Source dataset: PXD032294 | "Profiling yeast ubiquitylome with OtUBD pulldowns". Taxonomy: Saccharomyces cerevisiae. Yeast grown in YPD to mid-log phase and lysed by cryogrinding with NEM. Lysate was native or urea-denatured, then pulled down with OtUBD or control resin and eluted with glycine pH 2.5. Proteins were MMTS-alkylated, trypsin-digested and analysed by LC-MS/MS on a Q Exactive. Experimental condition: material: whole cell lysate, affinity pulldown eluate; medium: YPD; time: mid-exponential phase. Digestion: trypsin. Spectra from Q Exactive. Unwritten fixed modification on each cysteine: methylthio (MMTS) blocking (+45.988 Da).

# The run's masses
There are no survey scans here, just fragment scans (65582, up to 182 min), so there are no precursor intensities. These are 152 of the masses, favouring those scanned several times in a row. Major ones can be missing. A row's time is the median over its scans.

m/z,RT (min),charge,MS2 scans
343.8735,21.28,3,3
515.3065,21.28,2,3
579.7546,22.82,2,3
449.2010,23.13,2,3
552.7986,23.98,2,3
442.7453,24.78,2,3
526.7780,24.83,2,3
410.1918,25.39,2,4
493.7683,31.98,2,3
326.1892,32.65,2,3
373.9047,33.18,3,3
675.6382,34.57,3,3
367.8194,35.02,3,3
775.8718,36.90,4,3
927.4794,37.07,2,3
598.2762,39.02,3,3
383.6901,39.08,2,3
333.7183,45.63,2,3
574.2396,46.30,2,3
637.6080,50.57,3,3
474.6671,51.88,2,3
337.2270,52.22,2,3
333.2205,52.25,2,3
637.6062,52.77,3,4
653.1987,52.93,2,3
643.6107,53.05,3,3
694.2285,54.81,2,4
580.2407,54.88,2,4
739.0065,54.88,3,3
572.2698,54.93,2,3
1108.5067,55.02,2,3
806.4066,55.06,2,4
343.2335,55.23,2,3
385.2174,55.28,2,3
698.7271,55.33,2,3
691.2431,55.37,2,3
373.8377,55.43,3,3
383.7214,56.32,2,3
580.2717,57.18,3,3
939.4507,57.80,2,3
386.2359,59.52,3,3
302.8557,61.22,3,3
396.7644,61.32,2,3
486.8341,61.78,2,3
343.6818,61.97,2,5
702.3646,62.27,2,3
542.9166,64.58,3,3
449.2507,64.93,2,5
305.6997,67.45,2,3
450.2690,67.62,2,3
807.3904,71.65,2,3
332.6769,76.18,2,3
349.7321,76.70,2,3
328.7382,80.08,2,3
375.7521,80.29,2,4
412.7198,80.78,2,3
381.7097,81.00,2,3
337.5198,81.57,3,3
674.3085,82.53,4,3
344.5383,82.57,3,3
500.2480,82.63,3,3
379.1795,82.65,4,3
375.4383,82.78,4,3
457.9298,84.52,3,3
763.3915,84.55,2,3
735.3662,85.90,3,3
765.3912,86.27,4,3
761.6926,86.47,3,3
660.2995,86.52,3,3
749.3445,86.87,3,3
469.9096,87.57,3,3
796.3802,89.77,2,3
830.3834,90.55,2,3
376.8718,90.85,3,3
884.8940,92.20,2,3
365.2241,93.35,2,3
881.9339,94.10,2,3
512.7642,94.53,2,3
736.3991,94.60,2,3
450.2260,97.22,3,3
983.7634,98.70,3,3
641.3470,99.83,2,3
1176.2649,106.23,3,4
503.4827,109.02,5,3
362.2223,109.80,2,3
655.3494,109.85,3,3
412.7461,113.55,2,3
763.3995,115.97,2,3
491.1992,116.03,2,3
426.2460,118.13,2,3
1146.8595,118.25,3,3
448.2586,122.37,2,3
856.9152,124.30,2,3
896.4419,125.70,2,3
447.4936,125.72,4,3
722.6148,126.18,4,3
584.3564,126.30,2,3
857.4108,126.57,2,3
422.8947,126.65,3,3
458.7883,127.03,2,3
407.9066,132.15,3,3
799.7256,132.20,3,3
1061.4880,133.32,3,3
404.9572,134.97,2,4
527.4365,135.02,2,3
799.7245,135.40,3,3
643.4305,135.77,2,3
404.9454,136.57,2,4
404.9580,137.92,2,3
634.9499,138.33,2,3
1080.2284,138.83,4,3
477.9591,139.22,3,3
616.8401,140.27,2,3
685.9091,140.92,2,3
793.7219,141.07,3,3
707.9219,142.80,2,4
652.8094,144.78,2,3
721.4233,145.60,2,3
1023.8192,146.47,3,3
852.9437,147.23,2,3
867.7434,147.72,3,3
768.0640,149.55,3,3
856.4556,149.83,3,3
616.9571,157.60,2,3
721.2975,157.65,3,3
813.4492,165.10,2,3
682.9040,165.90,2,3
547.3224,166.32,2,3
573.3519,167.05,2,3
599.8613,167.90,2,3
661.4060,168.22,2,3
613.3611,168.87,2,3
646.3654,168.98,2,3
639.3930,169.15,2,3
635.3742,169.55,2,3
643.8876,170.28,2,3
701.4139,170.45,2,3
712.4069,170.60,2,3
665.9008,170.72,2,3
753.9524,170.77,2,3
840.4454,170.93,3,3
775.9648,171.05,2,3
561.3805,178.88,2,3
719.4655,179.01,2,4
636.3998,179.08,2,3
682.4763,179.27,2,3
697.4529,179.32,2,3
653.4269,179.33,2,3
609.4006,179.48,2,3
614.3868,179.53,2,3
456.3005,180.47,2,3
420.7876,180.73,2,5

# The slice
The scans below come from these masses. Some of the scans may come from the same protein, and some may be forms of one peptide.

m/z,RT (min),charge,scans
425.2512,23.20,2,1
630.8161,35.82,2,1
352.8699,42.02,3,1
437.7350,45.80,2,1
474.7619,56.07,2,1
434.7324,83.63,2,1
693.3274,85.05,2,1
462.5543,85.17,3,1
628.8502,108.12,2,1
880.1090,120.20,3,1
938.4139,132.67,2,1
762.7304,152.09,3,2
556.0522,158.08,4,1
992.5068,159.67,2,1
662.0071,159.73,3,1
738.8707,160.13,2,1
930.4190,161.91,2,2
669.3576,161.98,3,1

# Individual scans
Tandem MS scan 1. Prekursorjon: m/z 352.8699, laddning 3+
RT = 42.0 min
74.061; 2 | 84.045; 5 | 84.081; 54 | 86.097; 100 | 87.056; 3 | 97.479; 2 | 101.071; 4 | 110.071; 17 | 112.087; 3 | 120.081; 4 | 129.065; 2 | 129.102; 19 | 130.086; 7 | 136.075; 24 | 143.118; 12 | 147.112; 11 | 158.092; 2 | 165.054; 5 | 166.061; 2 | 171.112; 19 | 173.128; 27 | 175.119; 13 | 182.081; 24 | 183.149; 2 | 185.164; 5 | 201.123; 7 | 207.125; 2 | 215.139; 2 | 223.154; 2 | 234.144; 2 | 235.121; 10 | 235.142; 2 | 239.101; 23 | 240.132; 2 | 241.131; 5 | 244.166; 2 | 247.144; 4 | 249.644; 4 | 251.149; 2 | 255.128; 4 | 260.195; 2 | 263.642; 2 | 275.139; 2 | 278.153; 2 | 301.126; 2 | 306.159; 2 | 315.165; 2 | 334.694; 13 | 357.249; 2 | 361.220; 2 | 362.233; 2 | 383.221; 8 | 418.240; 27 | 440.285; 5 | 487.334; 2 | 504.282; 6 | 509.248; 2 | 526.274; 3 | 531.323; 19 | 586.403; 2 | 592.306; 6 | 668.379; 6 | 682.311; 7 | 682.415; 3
Labelled peaks: 84.081 [imm K-NH3] | 86.097 [imm L/I] | 110.071 [imm H] | 112.087 [imm R-NH3] | 136.075 [imm Y] | 143.118 [LG-CO internal] | 158.092 [y1-NH3] | 171.112 [LG internal] | 175.119 [y1] | 223.154 [HL-CO internal] | 251.149 [HL internal] | 255.128 [b4-NH3²⁺] | 263.642 [b4²⁺] | 275.139 [b2-NH3] | 334.694 [y6²⁺] | 361.220 [y3] | 383.221 [y7²⁺] | 418.240 [y4] | 509.248 [b4-NH3] | 526.274 [b4] | 531.323 [y5] | 668.379 [y6]
Rank 1: KYPHLGSVR (prob. 99%)
From: LSM complex subunit LSM2 (LSM2, P38203)

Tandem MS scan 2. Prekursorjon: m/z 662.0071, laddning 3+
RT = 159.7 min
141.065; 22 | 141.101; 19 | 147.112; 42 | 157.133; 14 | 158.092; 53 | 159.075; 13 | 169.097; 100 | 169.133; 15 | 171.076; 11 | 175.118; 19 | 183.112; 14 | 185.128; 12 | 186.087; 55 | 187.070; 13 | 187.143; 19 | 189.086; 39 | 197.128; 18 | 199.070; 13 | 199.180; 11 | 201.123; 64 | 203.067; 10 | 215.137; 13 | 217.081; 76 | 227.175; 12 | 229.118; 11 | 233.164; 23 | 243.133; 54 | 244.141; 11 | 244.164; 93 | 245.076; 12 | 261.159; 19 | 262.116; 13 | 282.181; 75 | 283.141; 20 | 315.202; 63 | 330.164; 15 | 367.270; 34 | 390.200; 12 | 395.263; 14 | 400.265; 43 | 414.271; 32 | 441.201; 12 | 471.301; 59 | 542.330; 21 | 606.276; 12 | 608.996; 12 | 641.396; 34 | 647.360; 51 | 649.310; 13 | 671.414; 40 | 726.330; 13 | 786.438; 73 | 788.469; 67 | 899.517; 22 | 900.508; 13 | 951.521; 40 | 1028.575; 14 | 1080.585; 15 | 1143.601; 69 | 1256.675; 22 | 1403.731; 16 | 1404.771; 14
Labelled peaks: 147.112 [y1] | 189.086 [a2] | 199.070 [b2-H2O] | 217.081 [b2] | 244.164 [y2] | 315.202 [y3] | 330.164 [b3] | 390.200 [LEF internal] | 414.271 [y4] | 441.201 [b4-H2O] | 606.276 [b5] | 641.396 [y6] | 788.469 [y7] | 951.521 [y8]
Rank 1: SELEFLGQEYFNIVAPK (prob. 99%)
From: Golgi to ER traffic protein 4 (GET4, Q12125)

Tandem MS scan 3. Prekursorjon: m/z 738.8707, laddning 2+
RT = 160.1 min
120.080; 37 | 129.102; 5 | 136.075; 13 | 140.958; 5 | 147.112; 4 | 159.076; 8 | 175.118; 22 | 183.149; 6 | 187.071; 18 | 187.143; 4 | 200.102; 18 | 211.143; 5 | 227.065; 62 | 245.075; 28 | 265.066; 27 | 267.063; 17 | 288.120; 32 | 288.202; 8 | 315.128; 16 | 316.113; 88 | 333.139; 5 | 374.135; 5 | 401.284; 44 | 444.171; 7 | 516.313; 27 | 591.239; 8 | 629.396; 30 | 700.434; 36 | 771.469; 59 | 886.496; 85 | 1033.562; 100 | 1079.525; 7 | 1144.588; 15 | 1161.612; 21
Labelled peaks: 120.080 [imm F] | 159.076 [DA-CO internal] | 175.118 [y1] | 187.071 [DA internal] | 200.102 [AQ internal] | 227.065 [b2-H2O] | 245.075 [b2] | 288.120 [a3] | 288.202 [y2] | 315.128 [DAQ internal] | 316.113 [b3] | 401.284 [y3] | 444.171 [b4] | 516.313 [y4] | 591.239 [b5] | 629.396 [y5] | 700.434 [y6] | 771.469 [y7] | 886.496 [y8] | 1033.562 [y9] | 1144.588 [y10-NH3] | 1161.612 [y10]
Rank 1: (ac)-SDAQFDAALDLLR (prob. 99%)
From: F-actin-capping protein subunit beta (CAP2, P13517)

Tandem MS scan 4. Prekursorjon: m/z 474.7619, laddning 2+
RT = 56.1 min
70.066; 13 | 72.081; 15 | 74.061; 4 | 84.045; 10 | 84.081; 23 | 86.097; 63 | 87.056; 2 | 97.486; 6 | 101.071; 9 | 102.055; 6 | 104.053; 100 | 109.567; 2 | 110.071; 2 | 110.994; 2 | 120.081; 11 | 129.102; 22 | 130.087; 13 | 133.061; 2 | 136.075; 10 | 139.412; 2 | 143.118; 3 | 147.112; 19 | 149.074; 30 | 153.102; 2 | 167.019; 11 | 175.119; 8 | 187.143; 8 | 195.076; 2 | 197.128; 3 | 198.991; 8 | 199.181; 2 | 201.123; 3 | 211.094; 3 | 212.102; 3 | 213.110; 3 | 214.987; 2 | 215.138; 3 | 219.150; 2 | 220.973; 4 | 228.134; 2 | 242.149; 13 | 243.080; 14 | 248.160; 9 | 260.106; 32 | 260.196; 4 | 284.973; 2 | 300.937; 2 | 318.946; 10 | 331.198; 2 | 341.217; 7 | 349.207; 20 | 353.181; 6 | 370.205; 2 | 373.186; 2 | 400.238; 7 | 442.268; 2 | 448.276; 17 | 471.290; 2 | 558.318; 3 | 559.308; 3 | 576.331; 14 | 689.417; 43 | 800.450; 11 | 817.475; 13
Labelled peaks: 72.081 [imm V] | 74.061 [imm T] | 84.045 [imm Q-NH3] | 84.081 [imm K-NH3] | 86.097 [imm L/I] | 101.071 [imm Q] | 104.053 [imm M] | 129.102 [y1-H2O] | 130.087 [y1-NH3] | 147.112 [y1] | 201.123 [VT internal] | 228.134 [QV internal] | 242.149 [QL internal] | 243.080 [b2-NH3] | 248.160 [y2] | 260.106 [b2] | 331.198 [y3-H2O] | 341.217 [LQV internal] | 349.207 [y3] | 370.205 [QLQ internal] | 373.186 [b3] | 400.238 [y7-H2O²⁺] | 442.268 [LQVT internal] | 448.276 [y4] | 558.318 [y5-H2O] | 559.308 [y5-NH3] | 576.331 [y5] | 689.417 [y6] | 800.450 [y7-NH3] | 817.475 [y7]
Rank 1: MQLQVTTK (prob. 99%)
From: Mitochondrial 2-oxodicarboxylate carrier 1 (ODC1, Q03028)

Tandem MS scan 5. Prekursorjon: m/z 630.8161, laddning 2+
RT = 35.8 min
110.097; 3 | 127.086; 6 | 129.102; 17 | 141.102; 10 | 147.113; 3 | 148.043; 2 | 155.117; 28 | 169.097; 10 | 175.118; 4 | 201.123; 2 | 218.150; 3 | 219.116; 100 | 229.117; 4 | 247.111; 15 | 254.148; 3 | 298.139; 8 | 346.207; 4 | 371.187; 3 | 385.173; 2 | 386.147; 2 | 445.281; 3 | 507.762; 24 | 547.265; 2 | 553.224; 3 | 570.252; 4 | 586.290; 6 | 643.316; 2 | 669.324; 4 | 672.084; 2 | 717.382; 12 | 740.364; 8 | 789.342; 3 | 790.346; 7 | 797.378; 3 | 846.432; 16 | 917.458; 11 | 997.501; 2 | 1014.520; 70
Labelled peaks: 129.102 [y1-H2O] | 141.102 [PA-CO internal] | 147.113 [y1] | 169.097 [PA internal] | 201.123 [y2-NH3] | 218.150 [y2] | 219.116 [a2] | 247.111 [b2] | 298.139 [PAE internal] | 346.207 [y3] | 385.173 [PAES internal] | 445.281 [y4] | 507.762 [y10²⁺] | 570.252 [PAESNA internal] | 717.382 [y7] | 846.432 [y8] | 917.458 [y9] | 997.501 [y10-NH3] | 1014.520 [y10]
Rank 1: M(ox)VPAESNAVQAK (prob. 99%)
From: Golgi to ER traffic protein 4 (GET4, Q12125)

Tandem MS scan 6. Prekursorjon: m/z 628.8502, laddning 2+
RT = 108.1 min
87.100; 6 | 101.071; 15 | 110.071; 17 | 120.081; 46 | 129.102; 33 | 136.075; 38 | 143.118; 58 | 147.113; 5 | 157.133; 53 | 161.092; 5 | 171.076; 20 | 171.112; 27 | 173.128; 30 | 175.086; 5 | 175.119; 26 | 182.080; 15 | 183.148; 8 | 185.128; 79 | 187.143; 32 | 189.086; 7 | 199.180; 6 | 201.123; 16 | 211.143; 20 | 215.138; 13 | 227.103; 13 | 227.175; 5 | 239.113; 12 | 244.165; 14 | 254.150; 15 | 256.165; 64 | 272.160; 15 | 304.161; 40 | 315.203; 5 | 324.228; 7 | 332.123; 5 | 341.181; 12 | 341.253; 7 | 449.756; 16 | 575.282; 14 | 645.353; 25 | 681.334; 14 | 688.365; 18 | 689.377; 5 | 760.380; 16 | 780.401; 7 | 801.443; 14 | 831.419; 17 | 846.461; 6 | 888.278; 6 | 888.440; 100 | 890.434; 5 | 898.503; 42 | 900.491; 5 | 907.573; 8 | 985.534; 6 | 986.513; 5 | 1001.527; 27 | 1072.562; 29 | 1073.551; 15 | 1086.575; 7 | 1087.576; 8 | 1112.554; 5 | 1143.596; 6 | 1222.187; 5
Labelled peaks: 129.102 [y1-H2O] | 143.118 [a2] | 147.113 [y1] | 171.112 [b2] | 244.165 [y2] | 254.150 [b3-H2O] | 272.160 [b3] | 315.203 [y3] | 324.228 [PIL internal] | 341.181 [b4-H2O] | 449.756 [y8²⁺] | 575.282 [y5] | 688.365 [y6] | 801.443 [y7] | 898.503 [y8] | 985.534 [y9] | 1086.575 [y10] | 1087.576 [y10+i]
Rank 1: GITSPILMEAPK (prob. 99%)
From: Mitochondrial 2-oxodicarboxylate carrier 1 (ODC1, Q03028)

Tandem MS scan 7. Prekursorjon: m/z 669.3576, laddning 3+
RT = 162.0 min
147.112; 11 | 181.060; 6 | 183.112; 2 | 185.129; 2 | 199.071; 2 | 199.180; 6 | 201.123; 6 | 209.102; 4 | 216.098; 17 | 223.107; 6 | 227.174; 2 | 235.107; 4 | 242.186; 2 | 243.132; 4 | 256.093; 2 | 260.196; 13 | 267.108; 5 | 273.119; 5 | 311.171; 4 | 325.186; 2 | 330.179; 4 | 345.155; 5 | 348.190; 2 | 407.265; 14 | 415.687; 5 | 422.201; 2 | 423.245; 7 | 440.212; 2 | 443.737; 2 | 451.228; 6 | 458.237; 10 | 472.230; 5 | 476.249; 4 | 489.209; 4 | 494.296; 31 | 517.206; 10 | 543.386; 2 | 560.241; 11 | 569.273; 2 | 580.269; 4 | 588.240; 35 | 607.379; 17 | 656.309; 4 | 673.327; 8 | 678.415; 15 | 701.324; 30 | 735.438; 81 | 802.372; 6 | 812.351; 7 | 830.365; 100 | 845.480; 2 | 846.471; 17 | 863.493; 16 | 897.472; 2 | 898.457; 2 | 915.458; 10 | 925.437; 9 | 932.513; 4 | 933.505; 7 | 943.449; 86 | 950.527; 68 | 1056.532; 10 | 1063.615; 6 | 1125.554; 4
Labelled peaks: 147.112 [y1] | 183.112 [IS-H2O internal] | 185.129 [AI internal] | 199.180 [LI-CO internal] | 201.123 [IS internal] | 209.102 [HA internal] | 216.098 [SQ internal] | 223.107 [a2] | 227.174 [LI internal] | 235.107 [SF internal] | 242.186 [y2-H2O] | 243.132 [IE internal] | 260.196 [y2] | 267.108 [EH internal] | 273.119 [SQG internal] | 330.179 [LSF-H2O internal] | 348.190 [LSF internal] | 407.265 [y3] | 415.687 [b7²⁺] | 423.245 [y8-H2O²⁺] | 451.228 [EHAI internal] | 472.230 [b8²⁺] | 489.209 [a4] | 494.296 [y4] | 517.206 [b4] | 560.241 [a5] | 588.240 [b5] | 607.379 [y5] | 656.309 [b12-NH3²⁺] | 673.327 [a6] | 678.415 [y6] | 701.324 [b6] | 735.438 [y7] | 802.372 [a7] | 812.351 [b7-H2O] | 830.365 [b7] | 845.480 [y8-H2O] | 846.471 [y8-NH3] | 863.493 [y8] | 915.458 [a8] | 925.437 [b8-H2O] | 932.513 [y9-H2O] | 933.505 [y9-NH3] | 943.449 [b8] | 950.527 [y9] | 1056.532 [b9] | 1063.615 [y10] | 1125.554 [b10-H2O]
Rank 1: SYEHAIELISQGALSFLK (prob. 99%)
From: Golgi to ER traffic protein 4 (GET4, Q12125)

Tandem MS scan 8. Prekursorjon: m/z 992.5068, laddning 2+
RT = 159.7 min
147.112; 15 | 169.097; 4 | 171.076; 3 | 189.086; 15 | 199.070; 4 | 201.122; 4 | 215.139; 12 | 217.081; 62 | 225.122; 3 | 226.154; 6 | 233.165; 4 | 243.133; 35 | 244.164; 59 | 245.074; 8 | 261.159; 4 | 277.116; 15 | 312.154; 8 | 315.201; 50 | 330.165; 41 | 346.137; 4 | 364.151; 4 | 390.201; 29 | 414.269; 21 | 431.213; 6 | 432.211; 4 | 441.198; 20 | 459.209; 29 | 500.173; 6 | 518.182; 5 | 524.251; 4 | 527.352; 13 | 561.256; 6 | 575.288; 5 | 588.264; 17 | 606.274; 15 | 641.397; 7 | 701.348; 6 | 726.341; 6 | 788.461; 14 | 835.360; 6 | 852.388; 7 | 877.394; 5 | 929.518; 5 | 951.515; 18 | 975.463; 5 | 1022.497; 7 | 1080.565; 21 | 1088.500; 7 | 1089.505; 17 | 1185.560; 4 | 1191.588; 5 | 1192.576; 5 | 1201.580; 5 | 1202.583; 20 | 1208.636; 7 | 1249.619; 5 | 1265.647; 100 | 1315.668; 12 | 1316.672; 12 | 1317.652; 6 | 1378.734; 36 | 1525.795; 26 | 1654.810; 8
The same neutral mass as scan 2, at another charge and at about the same time. The peaks in common include scan 2's b3, b5, y1, y2, y3, y4, y6 and y7.
Labelled peaks: 147.112 [y1] | 169.097 [AP internal] | 189.086 [a2] | 199.070 [b2-H2O] | 215.139 [EL-CO internal] | 217.081 [b2] | 225.122 [EL-H2O internal] | 226.154 [y2-H2O] | 233.165 [FL-CO internal] | 243.133 [EL internal] | 244.164 [y2] | 261.159 [FL internal] | 277.116 [EF internal] | 312.154 [b3-H2O] | 315.201 [y3] | 330.165 [b3] | 390.201 [LEF internal] | 414.269 [y4] | 431.213 [a4] | 441.198 [b4-H2O] | 459.209 [b4] | 527.352 [y5] | 588.264 [b5-H2O] | 606.274 [b5] | 641.397 [y6] | 701.348 [b6-H2O] | 788.461 [y7] | 1080.565 [y9] | 1191.588 [y10-NH3] | 1208.636 [y10] | 1265.647 [y11] | 1378.734 [y12] | 1525.795 [y13]
Rank 1: SELEFLGQEYFNIVAPK (prob. 99%)
From: Golgi to ER traffic protein 4 (GET4, Q12125)

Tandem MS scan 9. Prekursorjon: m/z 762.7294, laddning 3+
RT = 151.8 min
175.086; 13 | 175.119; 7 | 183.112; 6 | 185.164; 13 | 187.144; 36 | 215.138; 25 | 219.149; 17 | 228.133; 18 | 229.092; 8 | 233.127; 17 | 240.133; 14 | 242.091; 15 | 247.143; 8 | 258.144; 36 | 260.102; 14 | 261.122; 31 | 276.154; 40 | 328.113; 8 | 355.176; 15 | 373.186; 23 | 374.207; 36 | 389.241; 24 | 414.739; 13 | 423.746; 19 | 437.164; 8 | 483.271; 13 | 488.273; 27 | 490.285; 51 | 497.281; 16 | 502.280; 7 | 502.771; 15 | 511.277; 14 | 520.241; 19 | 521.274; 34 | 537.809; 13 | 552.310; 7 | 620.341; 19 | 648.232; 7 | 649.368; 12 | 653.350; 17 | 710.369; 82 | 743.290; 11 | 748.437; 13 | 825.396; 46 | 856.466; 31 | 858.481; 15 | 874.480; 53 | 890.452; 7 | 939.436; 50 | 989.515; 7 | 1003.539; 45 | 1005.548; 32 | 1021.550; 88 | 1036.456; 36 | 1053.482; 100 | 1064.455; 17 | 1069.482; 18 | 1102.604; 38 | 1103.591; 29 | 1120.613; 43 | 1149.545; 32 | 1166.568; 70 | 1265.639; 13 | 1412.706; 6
Labelled peaks: nothing assigned
Rank 1: none found

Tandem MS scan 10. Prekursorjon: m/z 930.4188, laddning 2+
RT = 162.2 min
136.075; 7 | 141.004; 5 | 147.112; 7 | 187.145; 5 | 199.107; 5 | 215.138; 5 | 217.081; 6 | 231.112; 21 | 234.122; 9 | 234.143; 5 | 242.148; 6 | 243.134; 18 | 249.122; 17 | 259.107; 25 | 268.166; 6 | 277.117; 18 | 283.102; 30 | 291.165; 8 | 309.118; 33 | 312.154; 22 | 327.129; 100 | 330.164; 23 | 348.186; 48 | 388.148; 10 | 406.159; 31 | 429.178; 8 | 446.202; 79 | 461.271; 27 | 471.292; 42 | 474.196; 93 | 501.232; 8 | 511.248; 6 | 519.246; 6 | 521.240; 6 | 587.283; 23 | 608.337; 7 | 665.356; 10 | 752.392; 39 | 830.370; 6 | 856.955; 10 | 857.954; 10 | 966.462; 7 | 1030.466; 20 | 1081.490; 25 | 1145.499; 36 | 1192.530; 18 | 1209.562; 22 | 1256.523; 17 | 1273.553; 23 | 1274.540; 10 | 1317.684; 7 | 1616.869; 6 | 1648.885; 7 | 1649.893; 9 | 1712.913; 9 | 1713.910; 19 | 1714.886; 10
Labelled peaks: 147.112 [y1] | 234.143 [y2] | 242.148 [LQ internal] | 291.165 [y3] | 309.118 [b3-H2O] | 327.129 [b3] | 348.186 [y4] | 446.202 [a4] | 461.271 [y5] | 474.196 [b4] | 587.283 [b5] | 608.337 [y6] | 665.356 [y7] | 752.392 [y8] | 830.370 [b7] | 966.462 [y10-CH4SO] | 1030.466 [y10] | 1081.490 [y11-CH4SO] | 1145.499 [y11] | 1256.523 [y12-NH3] | 1273.553 [y12]
Rank 1: (pyro)-QTNFLQDMM(ox)SGFLGGSK (prob. 65%); or (pyro)-QTNFLQDM(ox)MSGFLGGSK (prob. 35%)
Too few site-determining ions to place the modification firmly.
From: Golgi to ER traffic protein 4 (GET4, Q12125)

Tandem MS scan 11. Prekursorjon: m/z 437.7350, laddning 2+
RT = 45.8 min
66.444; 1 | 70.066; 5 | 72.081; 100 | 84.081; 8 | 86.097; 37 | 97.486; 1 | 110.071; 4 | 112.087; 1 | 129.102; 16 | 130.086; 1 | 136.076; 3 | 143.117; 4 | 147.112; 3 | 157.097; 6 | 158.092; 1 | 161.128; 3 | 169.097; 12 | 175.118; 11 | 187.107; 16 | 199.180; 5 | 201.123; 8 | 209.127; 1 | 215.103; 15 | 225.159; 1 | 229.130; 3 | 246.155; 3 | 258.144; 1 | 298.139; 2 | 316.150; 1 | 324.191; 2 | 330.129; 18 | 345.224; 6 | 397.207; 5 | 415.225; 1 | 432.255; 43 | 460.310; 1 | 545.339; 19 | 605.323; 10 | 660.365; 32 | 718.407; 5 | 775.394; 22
Labelled peaks: 72.081 [imm V] | 86.097 [imm L/I] | 112.087 [imm R-NH3] | 158.092 [y1-NH3] | 175.118 [y1] | 187.107 [a2] | 201.123 [IS internal] | 215.103 [b2] | 229.130 [y2-NH3] | 246.155 [y2] | 258.144 [SVA internal] | 298.139 [DIS-H2O internal] | 316.150 [DIS internal] | 330.129 [b3] | 345.224 [y3] | 415.225 [y4-NH3] | 432.255 [y4] | 545.339 [y5] | 660.365 [y6] | 775.394 [y7]
Rank 1: VDDISVAR (prob. 99%)
From: Golgi to ER traffic protein 4 (GET4, Q12125)

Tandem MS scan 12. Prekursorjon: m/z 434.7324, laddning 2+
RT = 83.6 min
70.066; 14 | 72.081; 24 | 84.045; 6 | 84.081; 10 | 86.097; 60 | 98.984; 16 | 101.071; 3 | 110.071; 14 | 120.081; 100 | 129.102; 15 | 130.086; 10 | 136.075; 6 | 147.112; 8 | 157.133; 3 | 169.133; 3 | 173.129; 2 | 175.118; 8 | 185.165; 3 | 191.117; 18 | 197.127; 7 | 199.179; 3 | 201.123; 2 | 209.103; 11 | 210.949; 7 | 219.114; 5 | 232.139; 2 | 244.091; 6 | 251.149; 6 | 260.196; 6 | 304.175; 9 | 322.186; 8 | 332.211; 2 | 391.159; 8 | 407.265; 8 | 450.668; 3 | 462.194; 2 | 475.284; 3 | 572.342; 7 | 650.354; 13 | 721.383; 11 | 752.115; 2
Labelled peaks: 84.045 [imm E-H2O] | 84.081 [imm K-NH3] | 86.097 [imm L/I] | 120.081 [imm F] | 129.102 [y1-H2O] | 130.086 [y1-NH3] | 147.112 [y1] | 191.117 [a2] | 219.114 [b2] | 244.091 [NE internal] | 260.196 [y2] | 391.159 [NEF internal] | 407.265 [y3] | 462.194 [b4] | 650.354 [y5] | 721.383 [y6]
Rank 1: FANEFLK (prob. 99%)
From: Vacuolar protein sorting-associated protein 41 (VPS41, P38959)

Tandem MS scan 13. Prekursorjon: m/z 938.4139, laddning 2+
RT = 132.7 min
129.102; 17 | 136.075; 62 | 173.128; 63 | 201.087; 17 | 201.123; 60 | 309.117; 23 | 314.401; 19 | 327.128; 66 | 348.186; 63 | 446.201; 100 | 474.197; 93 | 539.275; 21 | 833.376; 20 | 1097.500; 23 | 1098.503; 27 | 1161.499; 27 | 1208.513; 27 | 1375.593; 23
Labelled peaks: 129.102 [y1-H2O] | 309.117 [b3-H2O] | 327.128 [b3] | 348.186 [y4] | 446.201 [a4] | 474.197 [b4] | 1097.500 [y11-CH4SO] | 1098.503 [y11-CH4SO+i] | 1161.499 [y11]
Rank 1: (pyro)-QTNFLQDM(ox)M(ox)SGFLGGSK (prob. 90%)
From: Golgi to ER traffic protein 4 (GET4, Q12125)

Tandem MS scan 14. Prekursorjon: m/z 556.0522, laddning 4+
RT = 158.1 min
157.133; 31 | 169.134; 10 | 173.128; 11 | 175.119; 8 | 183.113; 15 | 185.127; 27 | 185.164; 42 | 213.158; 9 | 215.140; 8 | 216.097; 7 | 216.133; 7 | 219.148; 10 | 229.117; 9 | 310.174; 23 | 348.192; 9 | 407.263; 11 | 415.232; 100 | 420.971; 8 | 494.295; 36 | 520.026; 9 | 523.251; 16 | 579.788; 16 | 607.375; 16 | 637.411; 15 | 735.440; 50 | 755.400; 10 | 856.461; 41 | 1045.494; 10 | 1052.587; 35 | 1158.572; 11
Compared with scan 7, the neutral mass is about 215.13 Da heavier. Recurring here: that scan's y3, y4, y5 and y7. Shifted by that mass, divided by the ion's charge: that scan's b7 to 1045.494 (b9 here), b7²⁺ to 523.251 (b9²⁺ here), b8 to 1158.572 (b10 here), b8²⁺ to 579.788 (b10²⁺ here).
Labelled peaks: 216.133 [b2] | 348.192 [LSF internal] | 407.263 [y3] | 494.295 [y4] | 523.251 [b9²⁺] | 579.788 [b10²⁺] | 607.375 [y5] | 735.440 [y7] | 1045.494 [b9] | 1158.572 [b10]
Rank 1: SKSYEHAIELISQGALSFLK (prob. 90%)
From: Golgi to ER traffic protein 4 (GET4, Q12125)

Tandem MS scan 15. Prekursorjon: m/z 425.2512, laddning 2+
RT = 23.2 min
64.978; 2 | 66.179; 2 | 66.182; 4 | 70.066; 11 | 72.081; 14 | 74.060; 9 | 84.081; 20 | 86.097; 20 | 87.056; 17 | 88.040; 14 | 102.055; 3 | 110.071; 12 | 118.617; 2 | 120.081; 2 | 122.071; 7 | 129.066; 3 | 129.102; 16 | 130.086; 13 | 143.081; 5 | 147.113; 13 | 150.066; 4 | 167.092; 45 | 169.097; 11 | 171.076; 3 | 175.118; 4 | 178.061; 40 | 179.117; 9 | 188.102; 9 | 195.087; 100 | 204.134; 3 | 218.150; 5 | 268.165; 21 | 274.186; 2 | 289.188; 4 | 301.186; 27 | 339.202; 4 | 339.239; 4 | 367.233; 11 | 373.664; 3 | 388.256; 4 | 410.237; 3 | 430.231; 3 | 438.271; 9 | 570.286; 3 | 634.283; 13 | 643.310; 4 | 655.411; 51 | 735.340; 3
Labelled peaks: 70.066 [imm P] | 72.081 [imm V] | 84.081 [imm K-NH3] | 110.071 [imm H] | 129.102 [y1-H2O] | 130.086 [y1-NH3] | 143.081 [AA internal] | 147.113 [y1] | 167.092 [a2] | 169.097 [PA internal] | 195.087 [b2] | 218.150 [y2] | 268.165 [PAV internal] | 289.188 [y3] | 367.233 [PAVV internal] | 388.256 [y4] | 438.271 [PAVVA internal] | 655.411 [y7]
Rank 1: GHPAVVAAK (prob. 99%)
From: Mitochondrial 2-oxodicarboxylate carrier 1 (ODC1, Q03028)

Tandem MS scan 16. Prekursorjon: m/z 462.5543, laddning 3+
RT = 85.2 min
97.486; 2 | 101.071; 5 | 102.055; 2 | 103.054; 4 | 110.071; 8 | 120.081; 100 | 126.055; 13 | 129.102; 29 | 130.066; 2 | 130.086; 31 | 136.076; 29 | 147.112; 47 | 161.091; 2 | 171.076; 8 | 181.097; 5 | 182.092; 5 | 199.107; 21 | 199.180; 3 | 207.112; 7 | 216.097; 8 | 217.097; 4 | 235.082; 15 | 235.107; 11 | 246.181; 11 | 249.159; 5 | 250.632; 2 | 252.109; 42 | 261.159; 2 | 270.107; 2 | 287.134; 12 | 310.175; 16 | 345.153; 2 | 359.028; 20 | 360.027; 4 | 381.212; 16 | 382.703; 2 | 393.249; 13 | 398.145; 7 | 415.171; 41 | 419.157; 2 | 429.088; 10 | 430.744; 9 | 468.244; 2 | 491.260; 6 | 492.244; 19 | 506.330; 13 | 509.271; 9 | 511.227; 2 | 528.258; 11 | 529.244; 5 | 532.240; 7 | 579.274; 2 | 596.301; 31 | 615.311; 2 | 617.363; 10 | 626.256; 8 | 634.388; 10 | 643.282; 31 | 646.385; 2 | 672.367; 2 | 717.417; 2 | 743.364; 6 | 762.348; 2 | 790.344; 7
Labelled peaks: 101.071 [imm Q] | 110.071 [imm H] | 120.081 [imm F] | 129.102 [y1-H2O] | 130.086 [y1-NH3] | 136.076 [imm Y] | 147.112 [y1] | 207.112 [FS-CO internal] | 216.097 [SQ internal] | 217.097 [FS-H2O internal] | 235.082 [b2-NH3] | 235.107 [FS internal] | 252.109 [b2] | 287.134 [SQA internal] | 310.175 [y2] | 381.212 [y3] | 398.145 [b3-NH3] | 415.171 [b3] | 491.260 [y4-H2O] | 492.244 [y4-NH3] | 509.271 [y4] | 511.227 [b4-NH3] | 528.258 [b4] | 579.274 [y5-NH3] | 596.301 [y5] | 626.256 [b5-NH3] | 643.282 [b5] | 743.364 [y6] | 790.344 [b6]
Rank 1: NHYLDFSQAYK (prob. 99%)
From: Golgi to ER traffic protein 4 (GET4, Q12125)

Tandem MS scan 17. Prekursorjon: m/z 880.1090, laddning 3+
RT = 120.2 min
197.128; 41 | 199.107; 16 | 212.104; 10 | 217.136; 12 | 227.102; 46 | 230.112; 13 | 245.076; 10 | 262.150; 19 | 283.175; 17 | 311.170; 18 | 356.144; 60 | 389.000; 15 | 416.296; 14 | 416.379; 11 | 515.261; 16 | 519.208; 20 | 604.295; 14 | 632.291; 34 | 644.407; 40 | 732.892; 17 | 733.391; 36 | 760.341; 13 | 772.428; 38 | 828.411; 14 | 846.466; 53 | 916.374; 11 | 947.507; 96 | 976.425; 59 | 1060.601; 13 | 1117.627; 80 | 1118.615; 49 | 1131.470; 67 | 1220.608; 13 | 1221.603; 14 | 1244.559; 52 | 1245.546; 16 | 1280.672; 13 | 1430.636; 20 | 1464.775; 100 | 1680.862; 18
Labelled peaks: nothing assigned
Rank 1: no reliable match

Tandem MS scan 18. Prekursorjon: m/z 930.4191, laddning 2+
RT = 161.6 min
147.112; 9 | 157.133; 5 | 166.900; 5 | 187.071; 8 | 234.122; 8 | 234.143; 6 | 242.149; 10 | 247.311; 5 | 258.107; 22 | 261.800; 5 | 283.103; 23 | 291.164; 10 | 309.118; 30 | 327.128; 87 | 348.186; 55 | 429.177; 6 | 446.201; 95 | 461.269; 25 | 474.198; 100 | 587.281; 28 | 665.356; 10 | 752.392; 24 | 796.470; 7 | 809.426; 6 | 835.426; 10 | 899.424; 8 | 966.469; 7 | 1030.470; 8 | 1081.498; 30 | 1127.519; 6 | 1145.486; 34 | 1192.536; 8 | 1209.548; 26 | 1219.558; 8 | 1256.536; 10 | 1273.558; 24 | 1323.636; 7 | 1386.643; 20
Against scan 13, this peptide measures about 15.99 Da lighter. Recurring here: that scan's b3, b4 and y4. Shifted by that mass: that scan's y11 to 1145.486.
Labelled peaks: 147.112 [y1] | 234.143 [y2] | 242.149 [LQ internal] | 291.164 [y3] | 309.118 [b3-H2O] | 327.128 [b3] | 348.186 [y4] | 446.201 [a4] | 461.269 [y5] | 474.198 [b4] | 587.281 [b5] | 665.356 [y7] | 752.392 [y8] | 835.426 [y9-CH4SO] | 899.424 [y9] | 966.469 [y10-CH4SO] | 1030.470 [y10] | 1081.498 [y11-CH4SO] | 1145.486 [y11] | 1209.548 [y12-CH4SO] | 1256.536 [y12-NH3] | 1273.558 [y12] | 1386.643 [y13]
Rank 1: (pyro)-QTNFLQDMM(ox)SGFLGGSK (prob. 90%); or (pyro)-QTNFLQDM(ox)MSGFLGGSK (prob. 10%)
Too few site-determining ions to place the modification firmly.
From: Golgi to ER traffic protein 4 (GET4, Q12125)

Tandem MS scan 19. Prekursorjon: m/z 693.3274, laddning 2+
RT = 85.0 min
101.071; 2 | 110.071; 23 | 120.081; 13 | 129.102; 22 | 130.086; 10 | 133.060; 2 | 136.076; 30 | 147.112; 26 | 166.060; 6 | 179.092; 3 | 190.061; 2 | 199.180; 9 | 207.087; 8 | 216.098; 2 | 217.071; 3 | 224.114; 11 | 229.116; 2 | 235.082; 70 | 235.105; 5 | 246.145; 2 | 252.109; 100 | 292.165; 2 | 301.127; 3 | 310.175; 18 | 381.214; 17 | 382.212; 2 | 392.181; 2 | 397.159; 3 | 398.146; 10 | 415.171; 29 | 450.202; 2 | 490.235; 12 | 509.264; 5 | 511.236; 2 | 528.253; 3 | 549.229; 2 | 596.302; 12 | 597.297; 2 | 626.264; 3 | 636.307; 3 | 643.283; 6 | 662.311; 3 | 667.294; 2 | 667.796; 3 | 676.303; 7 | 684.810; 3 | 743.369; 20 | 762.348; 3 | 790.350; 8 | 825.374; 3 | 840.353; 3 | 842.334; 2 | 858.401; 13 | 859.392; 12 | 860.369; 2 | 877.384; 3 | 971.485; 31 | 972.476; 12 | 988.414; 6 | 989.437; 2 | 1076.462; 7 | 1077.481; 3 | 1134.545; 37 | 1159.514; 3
Same neutral mass as scan 16, in a different charge state and at about the same time. Shared peaks include that scan's b5, b6, y1, y2, y3, y4, y5 and y6.
Labelled peaks: 101.071 [imm Q] | 110.071 [imm H] | 120.081 [imm F] | 129.102 [y1-H2O] | 130.086 [y1-NH3] | 136.076 [imm Y] | 147.112 [y1] | 216.098 [SQ internal] | 224.114 [a2] | 229.116 [LD internal] | 235.082 [b2-NH3] | 235.105 [FS internal] | 252.109 [b2] | 292.165 [y2-H2O] | 301.127 [HY internal] | 310.175 [y2] | 381.214 [y3] | 392.181 [YLD internal] | 397.159 [b3-H2O] | 398.146 [b3-NH3] | 415.171 [b3] | 509.264 [y4] | 511.236 [b4-NH3] | 528.253 [b4] | 596.302 [y5] | 626.264 [b5-NH3] | 636.307 [y10²⁺] | 643.283 [b5] | 684.810 [precursor-NH3²⁺] | 743.369 [y6] | 790.350 [b6] | 858.401 [y7] | 877.384 [b7] | 971.485 [y8] | 988.414 [b8-NH3] | 1076.462 [b9] | 1134.545 [y9]
Rank 1: NHYLDFSQAYK (prob. 99%)
From: Golgi to ER traffic protein 4 (GET4, Q12125)

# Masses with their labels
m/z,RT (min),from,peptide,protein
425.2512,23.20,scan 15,GHPAVVAAK,ODC1
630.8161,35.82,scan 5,M(ox)VPAESNAVQAK,GET4
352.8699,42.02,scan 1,KYPHLGSVR,LSM2
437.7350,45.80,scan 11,VDDISVAR,GET4
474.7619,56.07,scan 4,MQLQVTTK,ODC1
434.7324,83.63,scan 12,FANEFLK,VPS41
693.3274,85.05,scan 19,NHYLDFSQAYK,GET4
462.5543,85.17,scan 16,NHYLDFSQAYK,GET4
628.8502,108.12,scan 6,GITSPILMEAPK,ODC1
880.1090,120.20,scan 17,unlabelled,-
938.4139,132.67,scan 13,(pyro)-QTNFLQDM(ox)M(ox)SGFLGGSK,GET4
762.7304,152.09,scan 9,unlabelled,-
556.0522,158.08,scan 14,SKSYEHAIELISQGALSFLK,GET4
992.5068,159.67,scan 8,SELEFLGQEYFNIVAPK,GET4
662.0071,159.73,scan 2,SELEFLGQEYFNIVAPK,GET4
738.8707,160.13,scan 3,(ac)-SDAQFDAALDLLR,CAP2
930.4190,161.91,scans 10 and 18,(pyro)-QTNFLQDMM(ox)SGFLGGSK (site uncertain),GET4
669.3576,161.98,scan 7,SYEHAIELISQGALSFLK,GET4

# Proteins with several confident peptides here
- Scans 2, 5, 7, 8, 10, 11, 13, 14, 16, 18 and 19: 7 peptides of Golgi to ER traffic protein 4 (GET4, Q12125). These scans cover residues 1-12, 46-65, 90-97 and 268-312 of its 312 residues.
- Scans 4, 6 and 15: 3 peptides of Mitochondrial 2-oxodicarboxylate carrier 1 (ODC1, Q03028). These scans cover residues 39-55 and 83-94 of its 310 residues.